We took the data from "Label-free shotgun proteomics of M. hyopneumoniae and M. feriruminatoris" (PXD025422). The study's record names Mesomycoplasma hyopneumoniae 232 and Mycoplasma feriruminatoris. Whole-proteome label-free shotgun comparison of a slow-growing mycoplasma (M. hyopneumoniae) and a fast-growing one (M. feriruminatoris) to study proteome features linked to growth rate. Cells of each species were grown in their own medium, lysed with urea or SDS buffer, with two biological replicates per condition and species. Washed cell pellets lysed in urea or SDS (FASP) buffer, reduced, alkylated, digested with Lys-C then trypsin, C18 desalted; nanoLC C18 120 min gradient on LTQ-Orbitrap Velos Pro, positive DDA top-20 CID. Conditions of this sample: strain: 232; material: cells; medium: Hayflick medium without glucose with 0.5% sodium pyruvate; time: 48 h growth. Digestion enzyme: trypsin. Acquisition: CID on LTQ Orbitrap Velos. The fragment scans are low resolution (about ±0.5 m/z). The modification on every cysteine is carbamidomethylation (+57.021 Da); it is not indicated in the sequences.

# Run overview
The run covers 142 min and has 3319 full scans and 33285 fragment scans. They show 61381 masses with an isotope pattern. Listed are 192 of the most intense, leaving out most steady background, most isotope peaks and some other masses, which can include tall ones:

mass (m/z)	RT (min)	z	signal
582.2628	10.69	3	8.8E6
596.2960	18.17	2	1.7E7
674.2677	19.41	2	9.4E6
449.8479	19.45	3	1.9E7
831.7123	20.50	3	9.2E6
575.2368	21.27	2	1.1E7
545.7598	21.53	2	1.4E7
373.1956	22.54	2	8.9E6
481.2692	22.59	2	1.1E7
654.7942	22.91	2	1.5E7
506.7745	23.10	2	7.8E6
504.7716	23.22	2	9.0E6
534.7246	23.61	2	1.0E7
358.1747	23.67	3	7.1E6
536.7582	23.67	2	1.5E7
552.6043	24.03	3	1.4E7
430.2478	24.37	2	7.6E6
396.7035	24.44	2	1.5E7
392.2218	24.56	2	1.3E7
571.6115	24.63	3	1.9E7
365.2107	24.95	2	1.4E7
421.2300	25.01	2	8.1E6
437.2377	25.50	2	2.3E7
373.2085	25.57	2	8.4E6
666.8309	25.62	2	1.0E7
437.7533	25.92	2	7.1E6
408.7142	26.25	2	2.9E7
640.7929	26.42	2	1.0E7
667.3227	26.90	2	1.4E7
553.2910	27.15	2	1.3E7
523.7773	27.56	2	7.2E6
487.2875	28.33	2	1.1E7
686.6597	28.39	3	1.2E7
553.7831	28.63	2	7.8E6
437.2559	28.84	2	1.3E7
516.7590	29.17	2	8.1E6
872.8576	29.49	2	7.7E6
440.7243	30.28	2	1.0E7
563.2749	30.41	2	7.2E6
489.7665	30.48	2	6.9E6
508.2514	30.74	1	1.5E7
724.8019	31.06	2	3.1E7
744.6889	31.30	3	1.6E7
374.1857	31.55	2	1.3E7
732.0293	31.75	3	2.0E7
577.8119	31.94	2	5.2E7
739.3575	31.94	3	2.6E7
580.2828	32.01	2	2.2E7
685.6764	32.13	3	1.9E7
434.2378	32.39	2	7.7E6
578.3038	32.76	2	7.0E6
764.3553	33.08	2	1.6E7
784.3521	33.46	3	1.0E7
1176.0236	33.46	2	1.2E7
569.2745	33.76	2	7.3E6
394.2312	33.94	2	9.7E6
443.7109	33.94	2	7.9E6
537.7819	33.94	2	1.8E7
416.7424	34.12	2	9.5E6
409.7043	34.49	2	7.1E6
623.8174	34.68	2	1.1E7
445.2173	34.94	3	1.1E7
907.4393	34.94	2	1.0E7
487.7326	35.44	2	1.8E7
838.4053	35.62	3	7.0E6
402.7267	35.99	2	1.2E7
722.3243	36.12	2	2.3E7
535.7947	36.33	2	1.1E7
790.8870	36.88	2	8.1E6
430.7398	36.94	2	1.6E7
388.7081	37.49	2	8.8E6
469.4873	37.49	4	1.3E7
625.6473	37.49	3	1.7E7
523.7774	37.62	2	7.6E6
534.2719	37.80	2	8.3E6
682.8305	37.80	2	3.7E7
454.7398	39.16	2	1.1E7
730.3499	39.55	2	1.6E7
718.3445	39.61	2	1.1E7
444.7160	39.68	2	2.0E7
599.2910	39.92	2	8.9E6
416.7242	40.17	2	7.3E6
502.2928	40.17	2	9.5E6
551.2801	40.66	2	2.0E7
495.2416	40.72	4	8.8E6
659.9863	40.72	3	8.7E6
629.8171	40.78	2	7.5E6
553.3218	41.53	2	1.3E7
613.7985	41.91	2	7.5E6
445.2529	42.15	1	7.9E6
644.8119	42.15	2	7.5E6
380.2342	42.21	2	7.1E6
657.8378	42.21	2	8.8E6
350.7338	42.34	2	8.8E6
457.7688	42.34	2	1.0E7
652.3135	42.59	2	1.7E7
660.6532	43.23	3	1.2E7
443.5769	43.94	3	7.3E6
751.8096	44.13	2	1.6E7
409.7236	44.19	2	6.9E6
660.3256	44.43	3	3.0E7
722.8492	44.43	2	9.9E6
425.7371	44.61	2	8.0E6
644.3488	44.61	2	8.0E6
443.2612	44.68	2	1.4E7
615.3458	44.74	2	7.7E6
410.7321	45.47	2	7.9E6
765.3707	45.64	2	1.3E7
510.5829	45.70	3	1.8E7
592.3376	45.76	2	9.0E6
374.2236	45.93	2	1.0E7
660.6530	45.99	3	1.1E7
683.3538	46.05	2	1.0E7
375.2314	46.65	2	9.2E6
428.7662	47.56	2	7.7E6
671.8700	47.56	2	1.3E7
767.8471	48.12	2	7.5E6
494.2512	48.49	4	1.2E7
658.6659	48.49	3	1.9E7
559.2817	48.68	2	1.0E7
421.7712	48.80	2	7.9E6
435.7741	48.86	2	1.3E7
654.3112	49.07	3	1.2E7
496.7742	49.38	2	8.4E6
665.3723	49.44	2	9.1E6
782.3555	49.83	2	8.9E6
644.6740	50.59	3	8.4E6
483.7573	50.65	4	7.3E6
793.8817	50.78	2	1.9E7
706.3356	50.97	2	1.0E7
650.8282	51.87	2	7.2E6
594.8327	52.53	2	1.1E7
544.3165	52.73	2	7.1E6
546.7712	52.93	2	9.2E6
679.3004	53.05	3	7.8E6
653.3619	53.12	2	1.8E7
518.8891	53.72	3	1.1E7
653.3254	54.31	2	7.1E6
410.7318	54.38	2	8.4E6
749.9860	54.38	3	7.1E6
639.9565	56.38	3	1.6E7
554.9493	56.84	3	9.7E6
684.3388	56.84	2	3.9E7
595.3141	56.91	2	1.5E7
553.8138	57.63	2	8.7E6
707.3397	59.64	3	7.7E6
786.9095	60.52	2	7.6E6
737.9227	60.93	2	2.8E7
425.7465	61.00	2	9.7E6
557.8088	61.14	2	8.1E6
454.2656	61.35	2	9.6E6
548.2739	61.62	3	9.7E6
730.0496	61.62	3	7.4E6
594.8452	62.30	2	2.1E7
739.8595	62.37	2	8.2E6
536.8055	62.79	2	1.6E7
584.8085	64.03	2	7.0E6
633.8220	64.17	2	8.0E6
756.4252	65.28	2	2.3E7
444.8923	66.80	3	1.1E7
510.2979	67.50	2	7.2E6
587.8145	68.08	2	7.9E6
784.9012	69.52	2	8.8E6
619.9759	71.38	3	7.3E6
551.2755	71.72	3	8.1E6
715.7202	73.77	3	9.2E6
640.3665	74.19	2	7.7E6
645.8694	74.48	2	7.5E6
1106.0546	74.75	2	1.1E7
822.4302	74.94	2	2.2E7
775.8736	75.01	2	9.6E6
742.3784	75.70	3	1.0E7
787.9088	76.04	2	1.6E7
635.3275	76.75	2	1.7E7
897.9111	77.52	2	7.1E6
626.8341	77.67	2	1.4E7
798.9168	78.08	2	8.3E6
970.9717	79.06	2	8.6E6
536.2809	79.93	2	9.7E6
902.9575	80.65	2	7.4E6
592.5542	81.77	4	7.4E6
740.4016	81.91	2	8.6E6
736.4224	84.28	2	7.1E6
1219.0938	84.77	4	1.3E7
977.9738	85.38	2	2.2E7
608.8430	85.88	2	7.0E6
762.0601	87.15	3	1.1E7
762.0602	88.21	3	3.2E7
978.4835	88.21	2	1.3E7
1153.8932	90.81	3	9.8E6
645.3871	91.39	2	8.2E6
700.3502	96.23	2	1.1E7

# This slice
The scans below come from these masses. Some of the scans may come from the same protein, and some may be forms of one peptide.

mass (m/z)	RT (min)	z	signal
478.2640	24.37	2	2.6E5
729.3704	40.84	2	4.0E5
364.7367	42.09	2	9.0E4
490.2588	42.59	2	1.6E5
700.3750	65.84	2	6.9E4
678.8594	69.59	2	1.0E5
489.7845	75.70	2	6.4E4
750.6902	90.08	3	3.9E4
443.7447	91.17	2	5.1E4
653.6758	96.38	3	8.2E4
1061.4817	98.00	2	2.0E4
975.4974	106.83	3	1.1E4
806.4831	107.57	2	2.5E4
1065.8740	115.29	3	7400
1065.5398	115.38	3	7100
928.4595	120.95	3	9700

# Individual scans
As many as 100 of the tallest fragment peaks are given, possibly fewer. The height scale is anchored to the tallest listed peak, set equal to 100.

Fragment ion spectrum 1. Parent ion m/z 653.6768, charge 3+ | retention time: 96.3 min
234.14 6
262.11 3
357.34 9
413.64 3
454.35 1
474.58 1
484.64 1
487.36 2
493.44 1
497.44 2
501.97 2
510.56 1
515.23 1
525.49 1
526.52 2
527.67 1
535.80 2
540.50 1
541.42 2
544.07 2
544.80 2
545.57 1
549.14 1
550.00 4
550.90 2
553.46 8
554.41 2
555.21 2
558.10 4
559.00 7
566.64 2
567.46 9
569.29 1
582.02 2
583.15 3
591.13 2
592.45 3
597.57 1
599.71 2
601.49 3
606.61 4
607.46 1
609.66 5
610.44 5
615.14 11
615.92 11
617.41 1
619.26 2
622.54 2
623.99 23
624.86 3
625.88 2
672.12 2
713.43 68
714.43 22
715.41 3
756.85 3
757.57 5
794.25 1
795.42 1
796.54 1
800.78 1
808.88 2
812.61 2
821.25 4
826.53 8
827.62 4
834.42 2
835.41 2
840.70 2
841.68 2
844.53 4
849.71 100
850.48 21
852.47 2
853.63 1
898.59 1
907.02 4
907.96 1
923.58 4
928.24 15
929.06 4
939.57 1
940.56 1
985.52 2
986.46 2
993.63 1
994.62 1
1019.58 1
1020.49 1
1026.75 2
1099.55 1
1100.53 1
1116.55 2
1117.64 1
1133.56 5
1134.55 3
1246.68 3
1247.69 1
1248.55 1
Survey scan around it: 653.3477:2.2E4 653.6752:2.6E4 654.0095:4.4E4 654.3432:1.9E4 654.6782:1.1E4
Leading candidate: NFGQYHWSLLPENLIK - 99%
Peak annotations: 487.36 is y4 | 713.43 is y6 | 357.34 is y6++ | 826.53 is y7 | 756.85 is y12++ | 821.25 is y13++ | 849.71 is y14++ | 262.11 is b2 | 1133.56 is b9 | 567.46 is b9++ | 1246.68 is b10 | 623.99 is b10++ | 907.02 is b15++ | 234.14 is a2 | 615.14 is b10-H2O++ or b10-NH3++ | 714.43 is y6 isotope | 827.62 is y7 isotope | 1134.55 is b9 isotope | 1247.69 is b10 isotope

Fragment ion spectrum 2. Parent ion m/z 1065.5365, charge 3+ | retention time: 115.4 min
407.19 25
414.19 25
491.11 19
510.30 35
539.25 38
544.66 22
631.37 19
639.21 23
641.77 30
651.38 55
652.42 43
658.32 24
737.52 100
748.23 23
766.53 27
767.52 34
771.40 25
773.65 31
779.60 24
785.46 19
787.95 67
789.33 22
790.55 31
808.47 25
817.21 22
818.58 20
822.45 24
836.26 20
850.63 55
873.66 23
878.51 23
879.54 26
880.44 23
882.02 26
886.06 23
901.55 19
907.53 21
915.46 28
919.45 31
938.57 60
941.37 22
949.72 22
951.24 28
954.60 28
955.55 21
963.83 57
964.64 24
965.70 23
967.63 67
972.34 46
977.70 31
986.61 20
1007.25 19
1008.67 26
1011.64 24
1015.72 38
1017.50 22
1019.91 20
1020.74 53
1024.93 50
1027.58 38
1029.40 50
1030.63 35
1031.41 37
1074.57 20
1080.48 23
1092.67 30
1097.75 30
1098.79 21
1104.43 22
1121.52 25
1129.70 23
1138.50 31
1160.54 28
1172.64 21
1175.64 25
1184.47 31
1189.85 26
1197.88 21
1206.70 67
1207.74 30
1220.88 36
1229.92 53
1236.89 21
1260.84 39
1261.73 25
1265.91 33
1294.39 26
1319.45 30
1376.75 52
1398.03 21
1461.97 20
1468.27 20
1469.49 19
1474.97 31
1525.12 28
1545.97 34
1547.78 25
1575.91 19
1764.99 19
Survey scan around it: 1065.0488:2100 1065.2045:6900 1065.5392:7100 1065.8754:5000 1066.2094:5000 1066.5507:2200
Leading candidate: LN(+0.98)GKQENELAYSNINEGLNELITNFDLK - 75%; or LNGKQEN(+0.98)ELAYSNINEGLNELITNFDLK - 10%; or something else - 15%
Localization is not certain.
Peak annotations, taking the likeliest candidate: 737.52 is y6 | 850.63 is y7 | 963.83 is y8 | 1092.67 is y9 | 1206.70 is y10 | 1376.75 is y12 | 967.63 is y17++ | 414.19 is b4 | 785.46 is b7 | 1027.58 is b9 | 631.37 is b11++ | 1575.91 is b14 | 938.57 is b17++ | 1229.92 is b22++ | 1468.27 is b26++ | 1525.12 is b27++ | 779.60 is b14-H2O++ | 1220.88 is b22-H2O++ | 964.64 is y8 isotope | 1207.74 is y10 isotope

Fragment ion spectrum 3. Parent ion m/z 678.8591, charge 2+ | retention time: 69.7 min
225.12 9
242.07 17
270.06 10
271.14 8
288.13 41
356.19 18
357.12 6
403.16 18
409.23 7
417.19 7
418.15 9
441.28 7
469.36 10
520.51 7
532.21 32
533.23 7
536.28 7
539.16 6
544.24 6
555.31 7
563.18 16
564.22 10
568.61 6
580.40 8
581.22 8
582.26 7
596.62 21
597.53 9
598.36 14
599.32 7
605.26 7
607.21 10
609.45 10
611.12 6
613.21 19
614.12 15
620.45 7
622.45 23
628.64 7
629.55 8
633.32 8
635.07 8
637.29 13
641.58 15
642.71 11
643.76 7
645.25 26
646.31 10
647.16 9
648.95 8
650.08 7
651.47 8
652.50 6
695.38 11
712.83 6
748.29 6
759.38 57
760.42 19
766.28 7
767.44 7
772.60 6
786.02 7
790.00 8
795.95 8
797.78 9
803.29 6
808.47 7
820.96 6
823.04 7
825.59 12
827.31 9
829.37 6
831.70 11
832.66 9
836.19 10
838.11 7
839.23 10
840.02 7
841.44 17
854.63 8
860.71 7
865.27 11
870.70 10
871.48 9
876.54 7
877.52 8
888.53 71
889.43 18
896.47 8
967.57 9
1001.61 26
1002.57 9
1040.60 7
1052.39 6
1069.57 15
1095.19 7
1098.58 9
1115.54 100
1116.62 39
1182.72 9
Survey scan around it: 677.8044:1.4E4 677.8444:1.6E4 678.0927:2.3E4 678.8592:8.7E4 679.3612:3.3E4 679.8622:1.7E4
Leading candidate: IQNLENLEDIR - 99%
Peak annotations: 288.13 is y2 | 403.16 is y3 | 532.21 is y4 | 645.25 is y5 | 759.38 is y6 | 888.53 is y7 | 1001.61 is y8 | 1115.54 is y9 | 622.45 is y10++ | 242.07 is b2 | 356.19 is b3 | 469.36 is b4 | 598.36 is b5 | 825.59 is b7 | 1069.57 is b9 | 1182.72 is b10 | 225.12 is b2-NH3 | 580.40 is b5-H2O | 695.38 is b6-NH3 | 808.47 is b7-NH3 | 1052.39 is b9-NH3 | 441.28 is a4 | 357.12 is b3 isotope | 533.23 is y4 isotope | 599.32 is b5 isotope | 646.31 is y5 isotope | 760.42 is y6 isotope | 889.43 is y7 isotope | 1002.57 is y8 isotope | 1116.62 is y9 isotope

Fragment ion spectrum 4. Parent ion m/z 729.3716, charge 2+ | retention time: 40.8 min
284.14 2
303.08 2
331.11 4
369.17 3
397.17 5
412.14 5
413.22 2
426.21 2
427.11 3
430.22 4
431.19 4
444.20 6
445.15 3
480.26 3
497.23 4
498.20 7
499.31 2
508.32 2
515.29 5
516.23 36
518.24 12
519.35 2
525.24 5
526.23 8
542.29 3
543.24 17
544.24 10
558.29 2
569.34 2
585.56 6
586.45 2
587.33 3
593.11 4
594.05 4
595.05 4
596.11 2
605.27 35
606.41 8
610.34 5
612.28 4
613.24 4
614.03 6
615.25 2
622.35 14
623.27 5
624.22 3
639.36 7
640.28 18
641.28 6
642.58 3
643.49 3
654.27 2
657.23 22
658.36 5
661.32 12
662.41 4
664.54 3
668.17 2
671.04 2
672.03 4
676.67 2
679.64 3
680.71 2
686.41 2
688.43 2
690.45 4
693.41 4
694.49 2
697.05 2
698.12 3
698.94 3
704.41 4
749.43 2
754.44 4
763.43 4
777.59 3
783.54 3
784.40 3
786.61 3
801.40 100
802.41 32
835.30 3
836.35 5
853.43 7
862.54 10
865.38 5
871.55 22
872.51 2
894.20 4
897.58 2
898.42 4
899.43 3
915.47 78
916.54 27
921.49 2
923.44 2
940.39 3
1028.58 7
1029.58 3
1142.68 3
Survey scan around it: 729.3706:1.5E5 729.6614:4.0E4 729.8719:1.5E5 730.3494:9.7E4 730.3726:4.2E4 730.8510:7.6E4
Leading candidate: VDTNINPVSSQQR - 99%
Peak annotations: 303.08 is y2 | 431.19 is y3 | 518.24 is y4 | 605.27 is y5 | 704.41 is y6 | 801.40 is y7 | 915.47 is y8 | 1028.58 is y9 | 622.35 is y11++ | 430.22 is b4 | 543.24 is b5 | 657.23 is b6 | 754.44 is b7 | 853.43 is b8 | 940.39 is b9 | 784.40 is y7-NH3 | 898.42 is y8-NH3 | 412.14 is b4-H2O | 525.24 is b5-H2O | 526.23 is b5-NH3 | 639.36 is b6-H2O | 640.28 is b6-NH3 | 836.35 is b8-NH3 | 923.44 is b9-NH3 | 515.29 is a5 | 519.35 is y4 isotope | 606.41 is y5 isotope | 641.28 is b6-NH3 isotope | 658.36 is b6 isotope | 802.41 is y7 isotope | 916.54 is y8 isotope | 1029.58 is y9 isotope

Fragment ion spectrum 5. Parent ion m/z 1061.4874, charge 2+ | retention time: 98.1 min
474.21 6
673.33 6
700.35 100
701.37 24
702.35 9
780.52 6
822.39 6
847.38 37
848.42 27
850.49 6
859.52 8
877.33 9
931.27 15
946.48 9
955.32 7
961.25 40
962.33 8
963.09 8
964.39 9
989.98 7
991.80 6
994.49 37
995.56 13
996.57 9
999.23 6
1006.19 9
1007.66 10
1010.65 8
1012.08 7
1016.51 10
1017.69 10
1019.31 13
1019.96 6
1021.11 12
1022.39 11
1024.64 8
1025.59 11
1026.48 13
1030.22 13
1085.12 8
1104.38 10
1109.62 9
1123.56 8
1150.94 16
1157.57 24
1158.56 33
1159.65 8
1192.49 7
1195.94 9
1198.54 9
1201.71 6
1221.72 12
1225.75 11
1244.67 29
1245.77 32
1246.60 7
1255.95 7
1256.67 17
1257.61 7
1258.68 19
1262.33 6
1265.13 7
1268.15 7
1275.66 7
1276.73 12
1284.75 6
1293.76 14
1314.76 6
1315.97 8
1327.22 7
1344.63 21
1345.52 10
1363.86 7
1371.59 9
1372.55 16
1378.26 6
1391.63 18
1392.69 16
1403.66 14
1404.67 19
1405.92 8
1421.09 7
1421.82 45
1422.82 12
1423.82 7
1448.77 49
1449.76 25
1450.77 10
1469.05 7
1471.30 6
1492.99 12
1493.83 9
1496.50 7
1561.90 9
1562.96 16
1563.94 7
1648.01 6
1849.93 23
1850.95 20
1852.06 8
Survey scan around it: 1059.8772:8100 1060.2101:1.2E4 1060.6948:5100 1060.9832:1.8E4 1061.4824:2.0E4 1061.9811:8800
Leading candidate: GSEASQLGFSYFFPESDPR via the M+1 peak - 99%
Peak annotations: 474.21 is y4 | 700.35 is y6 | 847.38 is y7 | 994.49 is y8 | 1157.57 is y9 | 1244.67 is y10 | 1391.63 is y11 | 1448.77 is y12 | 1561.90 is y13 | 673.33 is b7 | 877.33 is b9 | 964.39 is b10 | 1421.82 is b13 | 1648.01 is b15 | 1849.93 is b17 | 859.52 is b9-H2O | 946.48 is b10-H2O | 1109.62 is b11-H2O | 1256.67 is b12-H2O | 1403.66 is b13-H2O | 1404.67 is b13-NH3 | 701.37 is y6 isotope | 995.56 is y8 isotope | 1392.69 is y11 isotope | 1422.82 is b13 isotope | 1449.76 is y12 isotope | 1850.95 is b17 isotope

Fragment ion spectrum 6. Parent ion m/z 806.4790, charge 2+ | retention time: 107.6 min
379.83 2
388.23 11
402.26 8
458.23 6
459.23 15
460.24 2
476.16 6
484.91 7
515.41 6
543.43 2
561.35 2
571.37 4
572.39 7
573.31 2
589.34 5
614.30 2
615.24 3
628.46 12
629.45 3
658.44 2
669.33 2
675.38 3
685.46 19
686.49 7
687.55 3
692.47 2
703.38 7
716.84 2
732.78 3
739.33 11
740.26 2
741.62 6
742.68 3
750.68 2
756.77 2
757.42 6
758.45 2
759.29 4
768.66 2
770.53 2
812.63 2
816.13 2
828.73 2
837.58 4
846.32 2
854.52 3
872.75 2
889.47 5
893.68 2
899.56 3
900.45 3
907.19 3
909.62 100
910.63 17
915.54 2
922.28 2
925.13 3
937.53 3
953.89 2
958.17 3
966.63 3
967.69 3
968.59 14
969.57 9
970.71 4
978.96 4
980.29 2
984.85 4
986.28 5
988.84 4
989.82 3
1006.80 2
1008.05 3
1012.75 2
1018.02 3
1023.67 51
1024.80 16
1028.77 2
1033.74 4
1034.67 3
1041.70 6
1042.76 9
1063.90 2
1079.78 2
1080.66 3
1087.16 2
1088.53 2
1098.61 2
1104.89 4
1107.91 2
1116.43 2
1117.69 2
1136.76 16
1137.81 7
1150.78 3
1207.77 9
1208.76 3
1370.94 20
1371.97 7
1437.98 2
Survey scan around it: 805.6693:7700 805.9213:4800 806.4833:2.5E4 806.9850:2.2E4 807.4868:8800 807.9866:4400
Leading candidate: QIYALNPALLLGGIR - 90%
Peak annotations: 402.26 is y4 | 515.41 is y5 | 628.46 is y6 | 741.62 is y7 | 812.63 is y8 | 909.62 is y9 | 1023.67 is y10 | 1136.76 is y11 | 1207.77 is y12 | 1370.94 is y13 | 589.34 is b5 | 703.38 is b6 | 1437.98 is b14 | 388.23 is b3-NH3 | 458.23 is b4-H2O | 459.23 is b4-NH3 | 571.37 is b5-H2O | 572.39 is b5-NH3 | 685.46 is b6-H2O | 854.52 is b8-NH3 | 966.63 is b9-H2O | 1079.78 is b10-H2O | 1080.66 is b10-NH3 | 561.35 is a5 | 675.38 is a6 | 460.24 is b4-NH3 isotope | 573.31 is b5-NH3 isotope | 629.45 is y6 isotope | 910.63 is y9 isotope | 1024.80 is y10 isotope | 1137.81 is y11 isotope | 1208.76 is y12 isotope | 1371.97 is y13 isotope

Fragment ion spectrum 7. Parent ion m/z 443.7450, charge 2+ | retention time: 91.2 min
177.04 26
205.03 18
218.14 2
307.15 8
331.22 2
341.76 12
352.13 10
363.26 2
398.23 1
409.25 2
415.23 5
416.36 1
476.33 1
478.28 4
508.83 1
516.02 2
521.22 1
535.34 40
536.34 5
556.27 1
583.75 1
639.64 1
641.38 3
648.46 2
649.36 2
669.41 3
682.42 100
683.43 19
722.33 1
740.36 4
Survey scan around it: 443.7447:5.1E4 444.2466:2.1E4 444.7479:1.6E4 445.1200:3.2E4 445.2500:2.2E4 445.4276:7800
Leading candidate: GFFGFLAK - 99%
Peak annotations: 218.14 is y2 | 331.22 is y3 | 478.28 is y4 | 535.34 is y5 | 682.42 is y6 | 341.76 is y6++ | 415.23 is y7++ | 205.03 is b2 | 352.13 is b3 | 409.25 is b4 | 556.27 is b5 | 669.41 is b6 | 740.36 is b7 | 177.04 is a2 | 641.38 is a6 | 536.34 is y5 isotope | 683.43 is y6 isotope

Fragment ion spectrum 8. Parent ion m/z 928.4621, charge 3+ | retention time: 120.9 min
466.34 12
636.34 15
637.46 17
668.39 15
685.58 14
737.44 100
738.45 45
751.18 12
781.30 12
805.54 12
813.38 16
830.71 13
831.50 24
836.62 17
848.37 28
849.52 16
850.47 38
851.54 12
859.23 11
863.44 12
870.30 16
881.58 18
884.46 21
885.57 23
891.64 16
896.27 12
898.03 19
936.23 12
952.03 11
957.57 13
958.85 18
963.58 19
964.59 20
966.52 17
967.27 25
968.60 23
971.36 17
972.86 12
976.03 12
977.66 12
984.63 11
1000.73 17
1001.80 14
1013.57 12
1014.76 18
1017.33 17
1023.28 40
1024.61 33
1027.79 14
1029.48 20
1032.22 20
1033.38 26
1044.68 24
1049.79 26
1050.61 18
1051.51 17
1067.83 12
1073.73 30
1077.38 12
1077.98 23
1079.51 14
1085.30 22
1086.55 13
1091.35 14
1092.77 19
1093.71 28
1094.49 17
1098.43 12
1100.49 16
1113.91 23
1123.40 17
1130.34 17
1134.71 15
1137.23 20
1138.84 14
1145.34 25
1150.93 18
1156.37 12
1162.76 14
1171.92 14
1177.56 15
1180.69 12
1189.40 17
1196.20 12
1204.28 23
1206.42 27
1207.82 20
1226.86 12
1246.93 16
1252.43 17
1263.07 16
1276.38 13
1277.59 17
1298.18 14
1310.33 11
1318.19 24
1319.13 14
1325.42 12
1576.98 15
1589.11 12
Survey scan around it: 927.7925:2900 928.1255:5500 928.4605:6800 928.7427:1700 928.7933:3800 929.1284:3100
Leading candidate: QENELAYSNINEGLNELITNFDLK via the M+2 peak - 95%
Peak annotations: 636.34 is y5 | 737.44 is y6 | 850.47 is y7 | 963.58 is y8 | 1092.77 is y9 | 848.37 is b7 | 966.52 is b17++ | 1023.28 is b18++ | 1073.73 is b19++ | 1204.28 is b21++ | 1318.19 is b23++ or y23-H2O++ | 738.45 is y6 isotope | 849.52 is b7 isotope | 851.54 is y7 isotope

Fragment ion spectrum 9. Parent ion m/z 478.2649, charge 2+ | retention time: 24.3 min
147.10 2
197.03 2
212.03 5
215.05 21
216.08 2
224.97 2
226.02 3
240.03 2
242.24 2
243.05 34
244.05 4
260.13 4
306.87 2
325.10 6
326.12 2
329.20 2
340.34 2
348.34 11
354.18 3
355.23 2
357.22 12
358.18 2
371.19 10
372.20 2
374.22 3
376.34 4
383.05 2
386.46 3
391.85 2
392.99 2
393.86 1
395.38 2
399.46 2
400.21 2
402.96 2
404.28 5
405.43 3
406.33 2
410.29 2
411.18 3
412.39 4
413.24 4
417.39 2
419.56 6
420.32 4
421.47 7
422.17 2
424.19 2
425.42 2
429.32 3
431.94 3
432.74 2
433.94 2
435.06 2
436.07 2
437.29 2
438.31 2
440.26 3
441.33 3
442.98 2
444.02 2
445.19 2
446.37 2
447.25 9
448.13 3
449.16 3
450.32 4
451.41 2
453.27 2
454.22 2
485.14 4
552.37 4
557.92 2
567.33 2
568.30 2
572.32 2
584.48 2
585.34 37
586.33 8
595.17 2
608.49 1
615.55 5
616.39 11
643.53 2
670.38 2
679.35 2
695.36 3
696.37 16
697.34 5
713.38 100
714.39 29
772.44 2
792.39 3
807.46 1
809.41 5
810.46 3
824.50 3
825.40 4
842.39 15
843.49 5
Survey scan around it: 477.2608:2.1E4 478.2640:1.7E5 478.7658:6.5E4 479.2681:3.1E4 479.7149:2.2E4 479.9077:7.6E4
Leading candidate: IEQNPNLK - 99%
Peak annotations: 260.13 is y2 | 374.22 is y3 | 585.34 is y5 | 713.38 is y6 | 842.39 is y7 | 243.05 is b2 | 371.19 is b3 | 485.14 is b4 | 696.37 is b6 | 809.41 is b7 | 567.33 is y5-H2O | 824.50 is y7-H2O | 825.40 is y7-NH3 | 354.18 is b3-NH3 | 792.39 is b7-NH3 | 215.05 is a2 | 357.22 is y3-NH3 or y6++ | 372.20 is b3 isotope | 586.33 is y5 isotope | 697.34 is b6 isotope | 714.39 is y6 isotope | 810.46 is b7 isotope | 843.49 is y7 isotope

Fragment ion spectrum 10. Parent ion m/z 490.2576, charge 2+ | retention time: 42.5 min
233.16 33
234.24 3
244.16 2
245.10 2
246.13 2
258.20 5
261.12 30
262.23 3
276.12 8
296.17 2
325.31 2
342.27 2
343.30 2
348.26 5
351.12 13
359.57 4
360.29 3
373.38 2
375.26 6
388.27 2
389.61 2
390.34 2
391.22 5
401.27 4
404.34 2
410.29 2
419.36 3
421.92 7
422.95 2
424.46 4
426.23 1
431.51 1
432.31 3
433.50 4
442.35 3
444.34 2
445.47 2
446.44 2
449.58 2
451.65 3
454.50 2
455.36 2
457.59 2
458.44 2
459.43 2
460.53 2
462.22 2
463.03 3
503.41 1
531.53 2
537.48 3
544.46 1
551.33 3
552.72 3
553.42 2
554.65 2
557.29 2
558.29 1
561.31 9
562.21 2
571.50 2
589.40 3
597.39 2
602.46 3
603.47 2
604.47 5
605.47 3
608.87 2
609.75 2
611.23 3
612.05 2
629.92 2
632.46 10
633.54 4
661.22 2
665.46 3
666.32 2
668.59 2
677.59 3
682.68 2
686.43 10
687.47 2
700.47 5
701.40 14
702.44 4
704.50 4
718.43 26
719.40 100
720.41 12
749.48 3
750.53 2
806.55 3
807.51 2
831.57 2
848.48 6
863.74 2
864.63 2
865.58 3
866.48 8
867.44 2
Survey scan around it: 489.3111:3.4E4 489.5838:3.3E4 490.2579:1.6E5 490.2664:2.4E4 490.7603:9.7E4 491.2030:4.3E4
Leading candidate: IFSAAVDEK - 99%
Peak annotations: 276.12 is y2 | 391.22 is y3 | 561.31 is y5 | 632.46 is y6 | 719.40 is y7 | 866.48 is y8 | 261.12 is b2 | 348.26 is b3 | 419.36 is b4 | 589.40 is b6 | 258.20 is y2-H2O | 701.40 is y7-H2O | 351.12 is y7-H2O++ | 848.48 is y8-H2O | 401.27 is b4-H2O | 686.43 is b7-H2O | 233.16 is a2 | 562.21 is y5 isotope | 633.54 is y6 isotope | 687.47 is b7-H2O isotope | 720.41 is y7 isotope | 867.44 is y8 isotope

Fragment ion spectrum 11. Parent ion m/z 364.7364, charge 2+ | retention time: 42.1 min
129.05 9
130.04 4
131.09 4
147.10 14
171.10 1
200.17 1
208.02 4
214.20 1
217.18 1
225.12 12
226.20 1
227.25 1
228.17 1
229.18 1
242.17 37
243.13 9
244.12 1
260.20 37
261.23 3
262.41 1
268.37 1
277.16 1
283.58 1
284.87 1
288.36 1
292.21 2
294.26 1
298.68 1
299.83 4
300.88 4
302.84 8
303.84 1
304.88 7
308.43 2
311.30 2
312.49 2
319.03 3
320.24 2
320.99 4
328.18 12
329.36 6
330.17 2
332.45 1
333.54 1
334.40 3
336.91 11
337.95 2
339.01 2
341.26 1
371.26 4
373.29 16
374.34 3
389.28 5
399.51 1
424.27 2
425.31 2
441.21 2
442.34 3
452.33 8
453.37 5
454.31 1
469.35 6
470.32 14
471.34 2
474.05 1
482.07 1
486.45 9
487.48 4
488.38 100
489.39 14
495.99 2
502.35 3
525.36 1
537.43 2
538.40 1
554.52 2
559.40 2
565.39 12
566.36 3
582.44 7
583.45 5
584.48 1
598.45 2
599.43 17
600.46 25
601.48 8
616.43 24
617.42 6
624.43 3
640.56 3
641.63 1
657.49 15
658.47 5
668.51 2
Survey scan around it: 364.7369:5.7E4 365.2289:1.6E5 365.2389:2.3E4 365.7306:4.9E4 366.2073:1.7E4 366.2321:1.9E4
Leading candidate: AGNILLK - 99%
Peak annotations: 147.10 is y1 | 260.20 is y2 | 373.29 is y3 | 486.45 is y4 | 600.46 is y5 | 657.49 is y6 | 129.05 is b2 | 243.13 is b3 | 582.44 is b6 | 242.17 is y2-H2O | 225.12 is b3-H2O | 452.33 is b5-NH3 | 565.39 is b6-NH3 | 374.34 is y3 isotope | 566.36 is b6-NH3 isotope | 601.48 is y5 isotope | 658.47 is y6 isotope

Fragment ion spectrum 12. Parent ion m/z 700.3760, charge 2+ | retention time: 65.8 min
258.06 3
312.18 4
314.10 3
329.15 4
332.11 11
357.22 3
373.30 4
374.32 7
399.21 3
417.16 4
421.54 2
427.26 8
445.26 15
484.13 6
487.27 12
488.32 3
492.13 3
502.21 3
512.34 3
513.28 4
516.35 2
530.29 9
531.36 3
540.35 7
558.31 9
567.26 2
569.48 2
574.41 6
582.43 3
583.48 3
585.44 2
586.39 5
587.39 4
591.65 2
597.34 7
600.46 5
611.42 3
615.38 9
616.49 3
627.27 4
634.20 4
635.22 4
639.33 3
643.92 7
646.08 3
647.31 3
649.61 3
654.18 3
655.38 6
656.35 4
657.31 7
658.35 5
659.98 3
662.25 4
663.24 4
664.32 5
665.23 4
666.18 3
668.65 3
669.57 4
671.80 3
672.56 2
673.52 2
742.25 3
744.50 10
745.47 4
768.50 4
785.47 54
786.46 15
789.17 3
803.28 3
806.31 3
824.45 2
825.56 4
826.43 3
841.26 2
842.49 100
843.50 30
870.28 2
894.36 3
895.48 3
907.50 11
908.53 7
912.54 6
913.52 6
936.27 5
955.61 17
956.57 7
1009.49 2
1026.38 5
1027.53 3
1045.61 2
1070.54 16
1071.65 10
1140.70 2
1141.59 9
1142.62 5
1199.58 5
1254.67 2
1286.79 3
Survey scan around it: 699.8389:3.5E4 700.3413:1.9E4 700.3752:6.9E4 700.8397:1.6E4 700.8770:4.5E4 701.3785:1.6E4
Leading candidate: ISEDLGPNSLNLK - 99%
Peak annotations: 374.32 is y3 | 487.27 is y4 | 574.41 is y5 | 785.47 is y7 | 842.49 is y8 | 955.61 is y9 | 1070.54 is y10 | 1199.58 is y11 | 445.26 is b4 | 558.31 is b5 | 615.38 is b6 | 826.43 is b8 | 1140.70 is b11 | 357.22 is y3-NH3 | 824.45 is y8-H2O | 312.18 is b3-H2O | 427.26 is b4-H2O | 540.35 is b5-H2O | 597.34 is b6-H2O | 895.48 is b9-H2O | 1009.49 is b10-NH3 | 530.29 is a5 | 488.32 is y4 isotope | 616.49 is b6 isotope | 786.46 is y7 isotope | 843.50 is y8 isotope | 956.57 is y9 isotope | 1071.65 is y10 isotope

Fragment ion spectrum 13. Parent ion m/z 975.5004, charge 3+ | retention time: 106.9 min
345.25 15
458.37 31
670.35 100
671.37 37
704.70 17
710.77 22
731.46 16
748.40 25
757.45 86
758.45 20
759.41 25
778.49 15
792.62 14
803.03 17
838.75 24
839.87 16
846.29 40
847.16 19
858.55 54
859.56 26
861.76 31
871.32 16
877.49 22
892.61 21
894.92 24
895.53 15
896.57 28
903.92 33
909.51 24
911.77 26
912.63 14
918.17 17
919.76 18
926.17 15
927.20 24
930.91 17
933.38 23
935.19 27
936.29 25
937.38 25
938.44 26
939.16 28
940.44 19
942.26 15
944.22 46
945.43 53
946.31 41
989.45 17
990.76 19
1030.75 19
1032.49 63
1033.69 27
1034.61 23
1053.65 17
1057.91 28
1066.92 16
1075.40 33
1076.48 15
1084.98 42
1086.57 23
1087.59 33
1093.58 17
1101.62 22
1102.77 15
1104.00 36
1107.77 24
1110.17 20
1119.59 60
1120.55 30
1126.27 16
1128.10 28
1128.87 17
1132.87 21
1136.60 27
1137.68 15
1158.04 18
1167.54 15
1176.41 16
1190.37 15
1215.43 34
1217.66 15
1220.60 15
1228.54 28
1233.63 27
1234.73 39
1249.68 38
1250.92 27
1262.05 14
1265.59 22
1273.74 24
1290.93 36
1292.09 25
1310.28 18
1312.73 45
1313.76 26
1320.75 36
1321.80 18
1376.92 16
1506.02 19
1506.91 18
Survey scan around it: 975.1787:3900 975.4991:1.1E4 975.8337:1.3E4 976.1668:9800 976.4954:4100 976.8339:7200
Leading candidate: KIDIYDLQFLAANWNSSSTSPDLGIR - 99%
Peak annotations: 345.25 is y3 | 458.37 is y4 | 670.35 is y6 | 757.45 is y7 | 858.55 is y8 | 945.43 is y9 | 1119.59 is y11 | 1233.63 is y12 | 803.03 is y15++ | 838.75 is y16++ | 748.40 is b6 | 1136.60 is b9 | 1249.68 is b10 | 1320.75 is b11 | 846.29 is b14++ | 903.92 is b15++ | 990.76 is b17++ | 1084.98 is b19++ | 1128.10 is b20++ | 1290.93 is b23++ | 1101.62 is y11-H2O | 1310.28 is b24-H2O++ | 1032.49 is y10 or y19++ | 671.37 is y6 isotope | 758.45 is y7 isotope | 859.56 is y8 isotope | 946.31 is y9 isotope | 1102.77 is y11-H2O isotope | 1120.55 is y11 isotope | 1137.68 is b9 isotope | 1321.80 is b11 isotope

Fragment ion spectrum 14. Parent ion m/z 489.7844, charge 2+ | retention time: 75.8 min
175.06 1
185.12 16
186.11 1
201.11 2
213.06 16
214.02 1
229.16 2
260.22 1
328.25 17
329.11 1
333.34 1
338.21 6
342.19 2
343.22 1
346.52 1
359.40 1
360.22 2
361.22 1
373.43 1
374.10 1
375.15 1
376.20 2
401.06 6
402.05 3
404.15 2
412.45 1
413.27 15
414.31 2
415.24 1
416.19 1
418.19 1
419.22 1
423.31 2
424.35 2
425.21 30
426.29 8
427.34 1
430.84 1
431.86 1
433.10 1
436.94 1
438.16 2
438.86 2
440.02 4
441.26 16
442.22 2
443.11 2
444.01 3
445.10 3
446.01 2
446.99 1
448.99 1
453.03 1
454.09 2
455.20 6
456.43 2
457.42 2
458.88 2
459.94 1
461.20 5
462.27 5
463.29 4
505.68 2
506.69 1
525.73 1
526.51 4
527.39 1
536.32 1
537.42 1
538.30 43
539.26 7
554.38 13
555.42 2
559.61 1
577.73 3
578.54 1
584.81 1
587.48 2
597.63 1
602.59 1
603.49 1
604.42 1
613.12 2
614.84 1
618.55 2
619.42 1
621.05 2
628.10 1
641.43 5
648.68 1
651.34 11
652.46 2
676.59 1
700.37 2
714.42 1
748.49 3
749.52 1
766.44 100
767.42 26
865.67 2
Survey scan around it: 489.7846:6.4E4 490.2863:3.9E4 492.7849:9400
Leading candidate: LVDILSYR - 99%
Peak annotations: 338.21 is y2 | 425.21 is y3 | 538.30 is y4 | 651.34 is y5 | 766.44 is y6 | 213.06 is b2 | 328.25 is b3 | 441.26 is b4 | 554.38 is b5 | 641.43 is b6 | 748.49 is y6-H2O | 185.12 is a2 | 413.27 is a4 | 426.29 is y3 isotope | 442.22 is b4 isotope | 539.26 is y4 isotope | 555.42 is b5 isotope | 652.46 is y5 isotope | 749.52 is y6-H2O isotope | 767.42 is y6 isotope

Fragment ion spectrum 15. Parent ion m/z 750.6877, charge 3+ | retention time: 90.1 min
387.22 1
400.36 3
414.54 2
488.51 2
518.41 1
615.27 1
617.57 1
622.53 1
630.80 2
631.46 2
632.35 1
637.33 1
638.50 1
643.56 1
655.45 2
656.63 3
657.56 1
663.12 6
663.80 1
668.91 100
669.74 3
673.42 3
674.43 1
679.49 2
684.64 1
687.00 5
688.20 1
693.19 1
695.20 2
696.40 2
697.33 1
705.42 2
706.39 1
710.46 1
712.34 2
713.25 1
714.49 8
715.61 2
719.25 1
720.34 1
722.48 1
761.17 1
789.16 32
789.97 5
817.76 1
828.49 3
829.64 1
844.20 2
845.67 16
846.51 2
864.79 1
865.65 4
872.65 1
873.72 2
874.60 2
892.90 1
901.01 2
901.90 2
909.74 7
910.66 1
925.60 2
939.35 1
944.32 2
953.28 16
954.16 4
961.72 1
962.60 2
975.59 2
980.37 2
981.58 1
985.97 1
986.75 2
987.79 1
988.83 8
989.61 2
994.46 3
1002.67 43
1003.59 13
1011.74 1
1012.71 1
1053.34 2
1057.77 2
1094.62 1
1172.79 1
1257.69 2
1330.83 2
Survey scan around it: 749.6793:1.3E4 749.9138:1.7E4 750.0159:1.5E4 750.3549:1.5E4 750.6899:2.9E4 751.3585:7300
Leading candidate: GSEASQLGFSYFFPESDPRK via the M+1 peak - 95%; or GSEASQ(+0.98)LGFSYFFPESDPRK - 5%
Either deamidation, or the instrument picked a heavier isotope.
Peak annotations, taking the likeliest candidate: 400.36 is y3 | 828.49 is y7 | 687.00 is y11++ | 789.16 is y13++ | 845.67 is y14++ | 909.74 is y15++ | 953.28 is y16++ | 988.83 is y17++ | 1053.34 is y18++ | 673.42 is b7 | 714.49 is y6-NH3 | 712.34 is b8-H2O | 674.43 is b7 isotope | 713.25 is b8-H2O isotope | 715.61 is y6-NH3 isotope | 829.64 is y7 isotope

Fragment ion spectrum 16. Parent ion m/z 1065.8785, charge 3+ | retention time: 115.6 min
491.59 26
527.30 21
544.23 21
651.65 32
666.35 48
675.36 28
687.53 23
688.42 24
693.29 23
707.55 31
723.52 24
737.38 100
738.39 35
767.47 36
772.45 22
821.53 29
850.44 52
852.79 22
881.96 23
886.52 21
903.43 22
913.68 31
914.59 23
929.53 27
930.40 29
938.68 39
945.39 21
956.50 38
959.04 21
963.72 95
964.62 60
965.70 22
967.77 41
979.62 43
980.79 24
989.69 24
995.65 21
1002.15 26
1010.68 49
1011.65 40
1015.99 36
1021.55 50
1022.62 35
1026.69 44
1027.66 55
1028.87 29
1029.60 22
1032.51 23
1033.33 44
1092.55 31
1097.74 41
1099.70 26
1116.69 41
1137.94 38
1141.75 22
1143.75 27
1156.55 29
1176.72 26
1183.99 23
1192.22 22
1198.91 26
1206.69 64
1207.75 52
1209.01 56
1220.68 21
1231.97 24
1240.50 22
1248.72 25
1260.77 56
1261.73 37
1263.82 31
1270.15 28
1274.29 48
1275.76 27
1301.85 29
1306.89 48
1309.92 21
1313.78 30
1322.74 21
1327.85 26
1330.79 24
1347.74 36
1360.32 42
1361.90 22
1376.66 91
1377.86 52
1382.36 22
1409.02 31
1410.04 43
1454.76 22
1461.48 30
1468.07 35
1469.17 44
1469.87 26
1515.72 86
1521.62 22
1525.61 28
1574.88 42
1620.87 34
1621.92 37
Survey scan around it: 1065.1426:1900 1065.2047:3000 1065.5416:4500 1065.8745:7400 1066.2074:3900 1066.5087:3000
Leading candidate: LNGKQENELAYSNIN(+0.98)EGLNELITNFDLK via the M+1 peak - 45%; or LNGKQENELAYSNINEGLNELITNFDLK via the M+2 peak - 20%; or LNGKQENELAYSNINEGLN(+0.98)ELITNFDLK via the M+1 peak - 10%; or LNGKQENELAYSN(+0.98)INEGLNELITNFDLK via the M+1 peak - 5%; or something else - 20%
Either deamidation, or the instrument picked a heavier isotope.
Peak annotations, taking the likeliest candidate: 737.38 is y6 | 850.44 is y7 | 963.72 is y8 | 1092.55 is y9 | 1206.69 is y10 | 1376.66 is y12 | 1620.87 is y14 | 1141.75 is y20++ | 1327.85 is y23++ | 913.68 is b8 | 1026.69 is b9 | 1097.74 is b10 | 1260.77 is b11 | 1347.74 is b12 | 1574.88 is b14 | 938.68 is b17++ | 1116.69 is b20++ | 1468.07 is b26++ | 1301.85 is y11-H2O | 1330.79 is b12-NH3 | 929.53 is b17-H2O++ | 1220.68 is b22-H2O++ | 738.39 is y6 isotope | 914.59 is b8 isotope | 964.62 is y8 isotope | 1207.75 is y10 isotope | 1261.73 is b11 isotope | 1377.86 is y12 isotope | 1621.92 is y14 isotope

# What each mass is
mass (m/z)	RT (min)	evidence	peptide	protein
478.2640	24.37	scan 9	IEQNPNLK	mhp452
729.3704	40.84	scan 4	VDTNINPVSSQQR	mhp452
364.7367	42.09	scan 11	AGNILLK	mhp452
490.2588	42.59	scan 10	IFSAAVDEK	mhp452
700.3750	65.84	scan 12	ISEDLGPNSLNLK	mhp452
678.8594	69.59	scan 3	IQNLENLEDIR	mhp452
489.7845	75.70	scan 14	LVDILSYR	mhp452
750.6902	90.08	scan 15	GSEASQLGFSYFFPESDPRK via the M+1 peak	mhp452
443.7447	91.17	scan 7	GFFGFLAK	mhp452
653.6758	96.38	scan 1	NFGQYHWSLLPENLIK	mhp452
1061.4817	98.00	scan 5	GSEASQLGFSYFFPESDPR via the M+1 peak	mhp452
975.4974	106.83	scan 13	KIDIYDLQFLAANWNSSSTSPDLGIR	mhp452
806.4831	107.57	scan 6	QIYALNPALLLGGIR	mhp452
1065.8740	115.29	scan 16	LNGKQENELAYSNIN(+0.98)EGLNELITNFDLK via the M+1 peak (uncertain)	mhp452
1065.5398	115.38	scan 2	LN(+0.98)GKQENELAYSNINEGLNELITNFDLK (site uncertain)	mhp452
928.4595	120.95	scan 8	QENELAYSNINEGLNELITNFDLK via the M+2 peak	mhp452

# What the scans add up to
- Scans 1, 2, 3, 4, 5, 6, 7, 8, 9, 10, 11, 12, 13, 14, 15 and 16: 15 peptides of ABC3 transporter permease C-terminal domain-containing protein (mhp452, Q600K3, Mesomycoplasma hyopneumoniae). These scans cover residues 649-677, 779-786, 800-806, 845-859, 956-964, 967-974, 995-1022, 1104-1148, 1163-1170, 1188-1198 and 1260-1272 of its 2651 residues.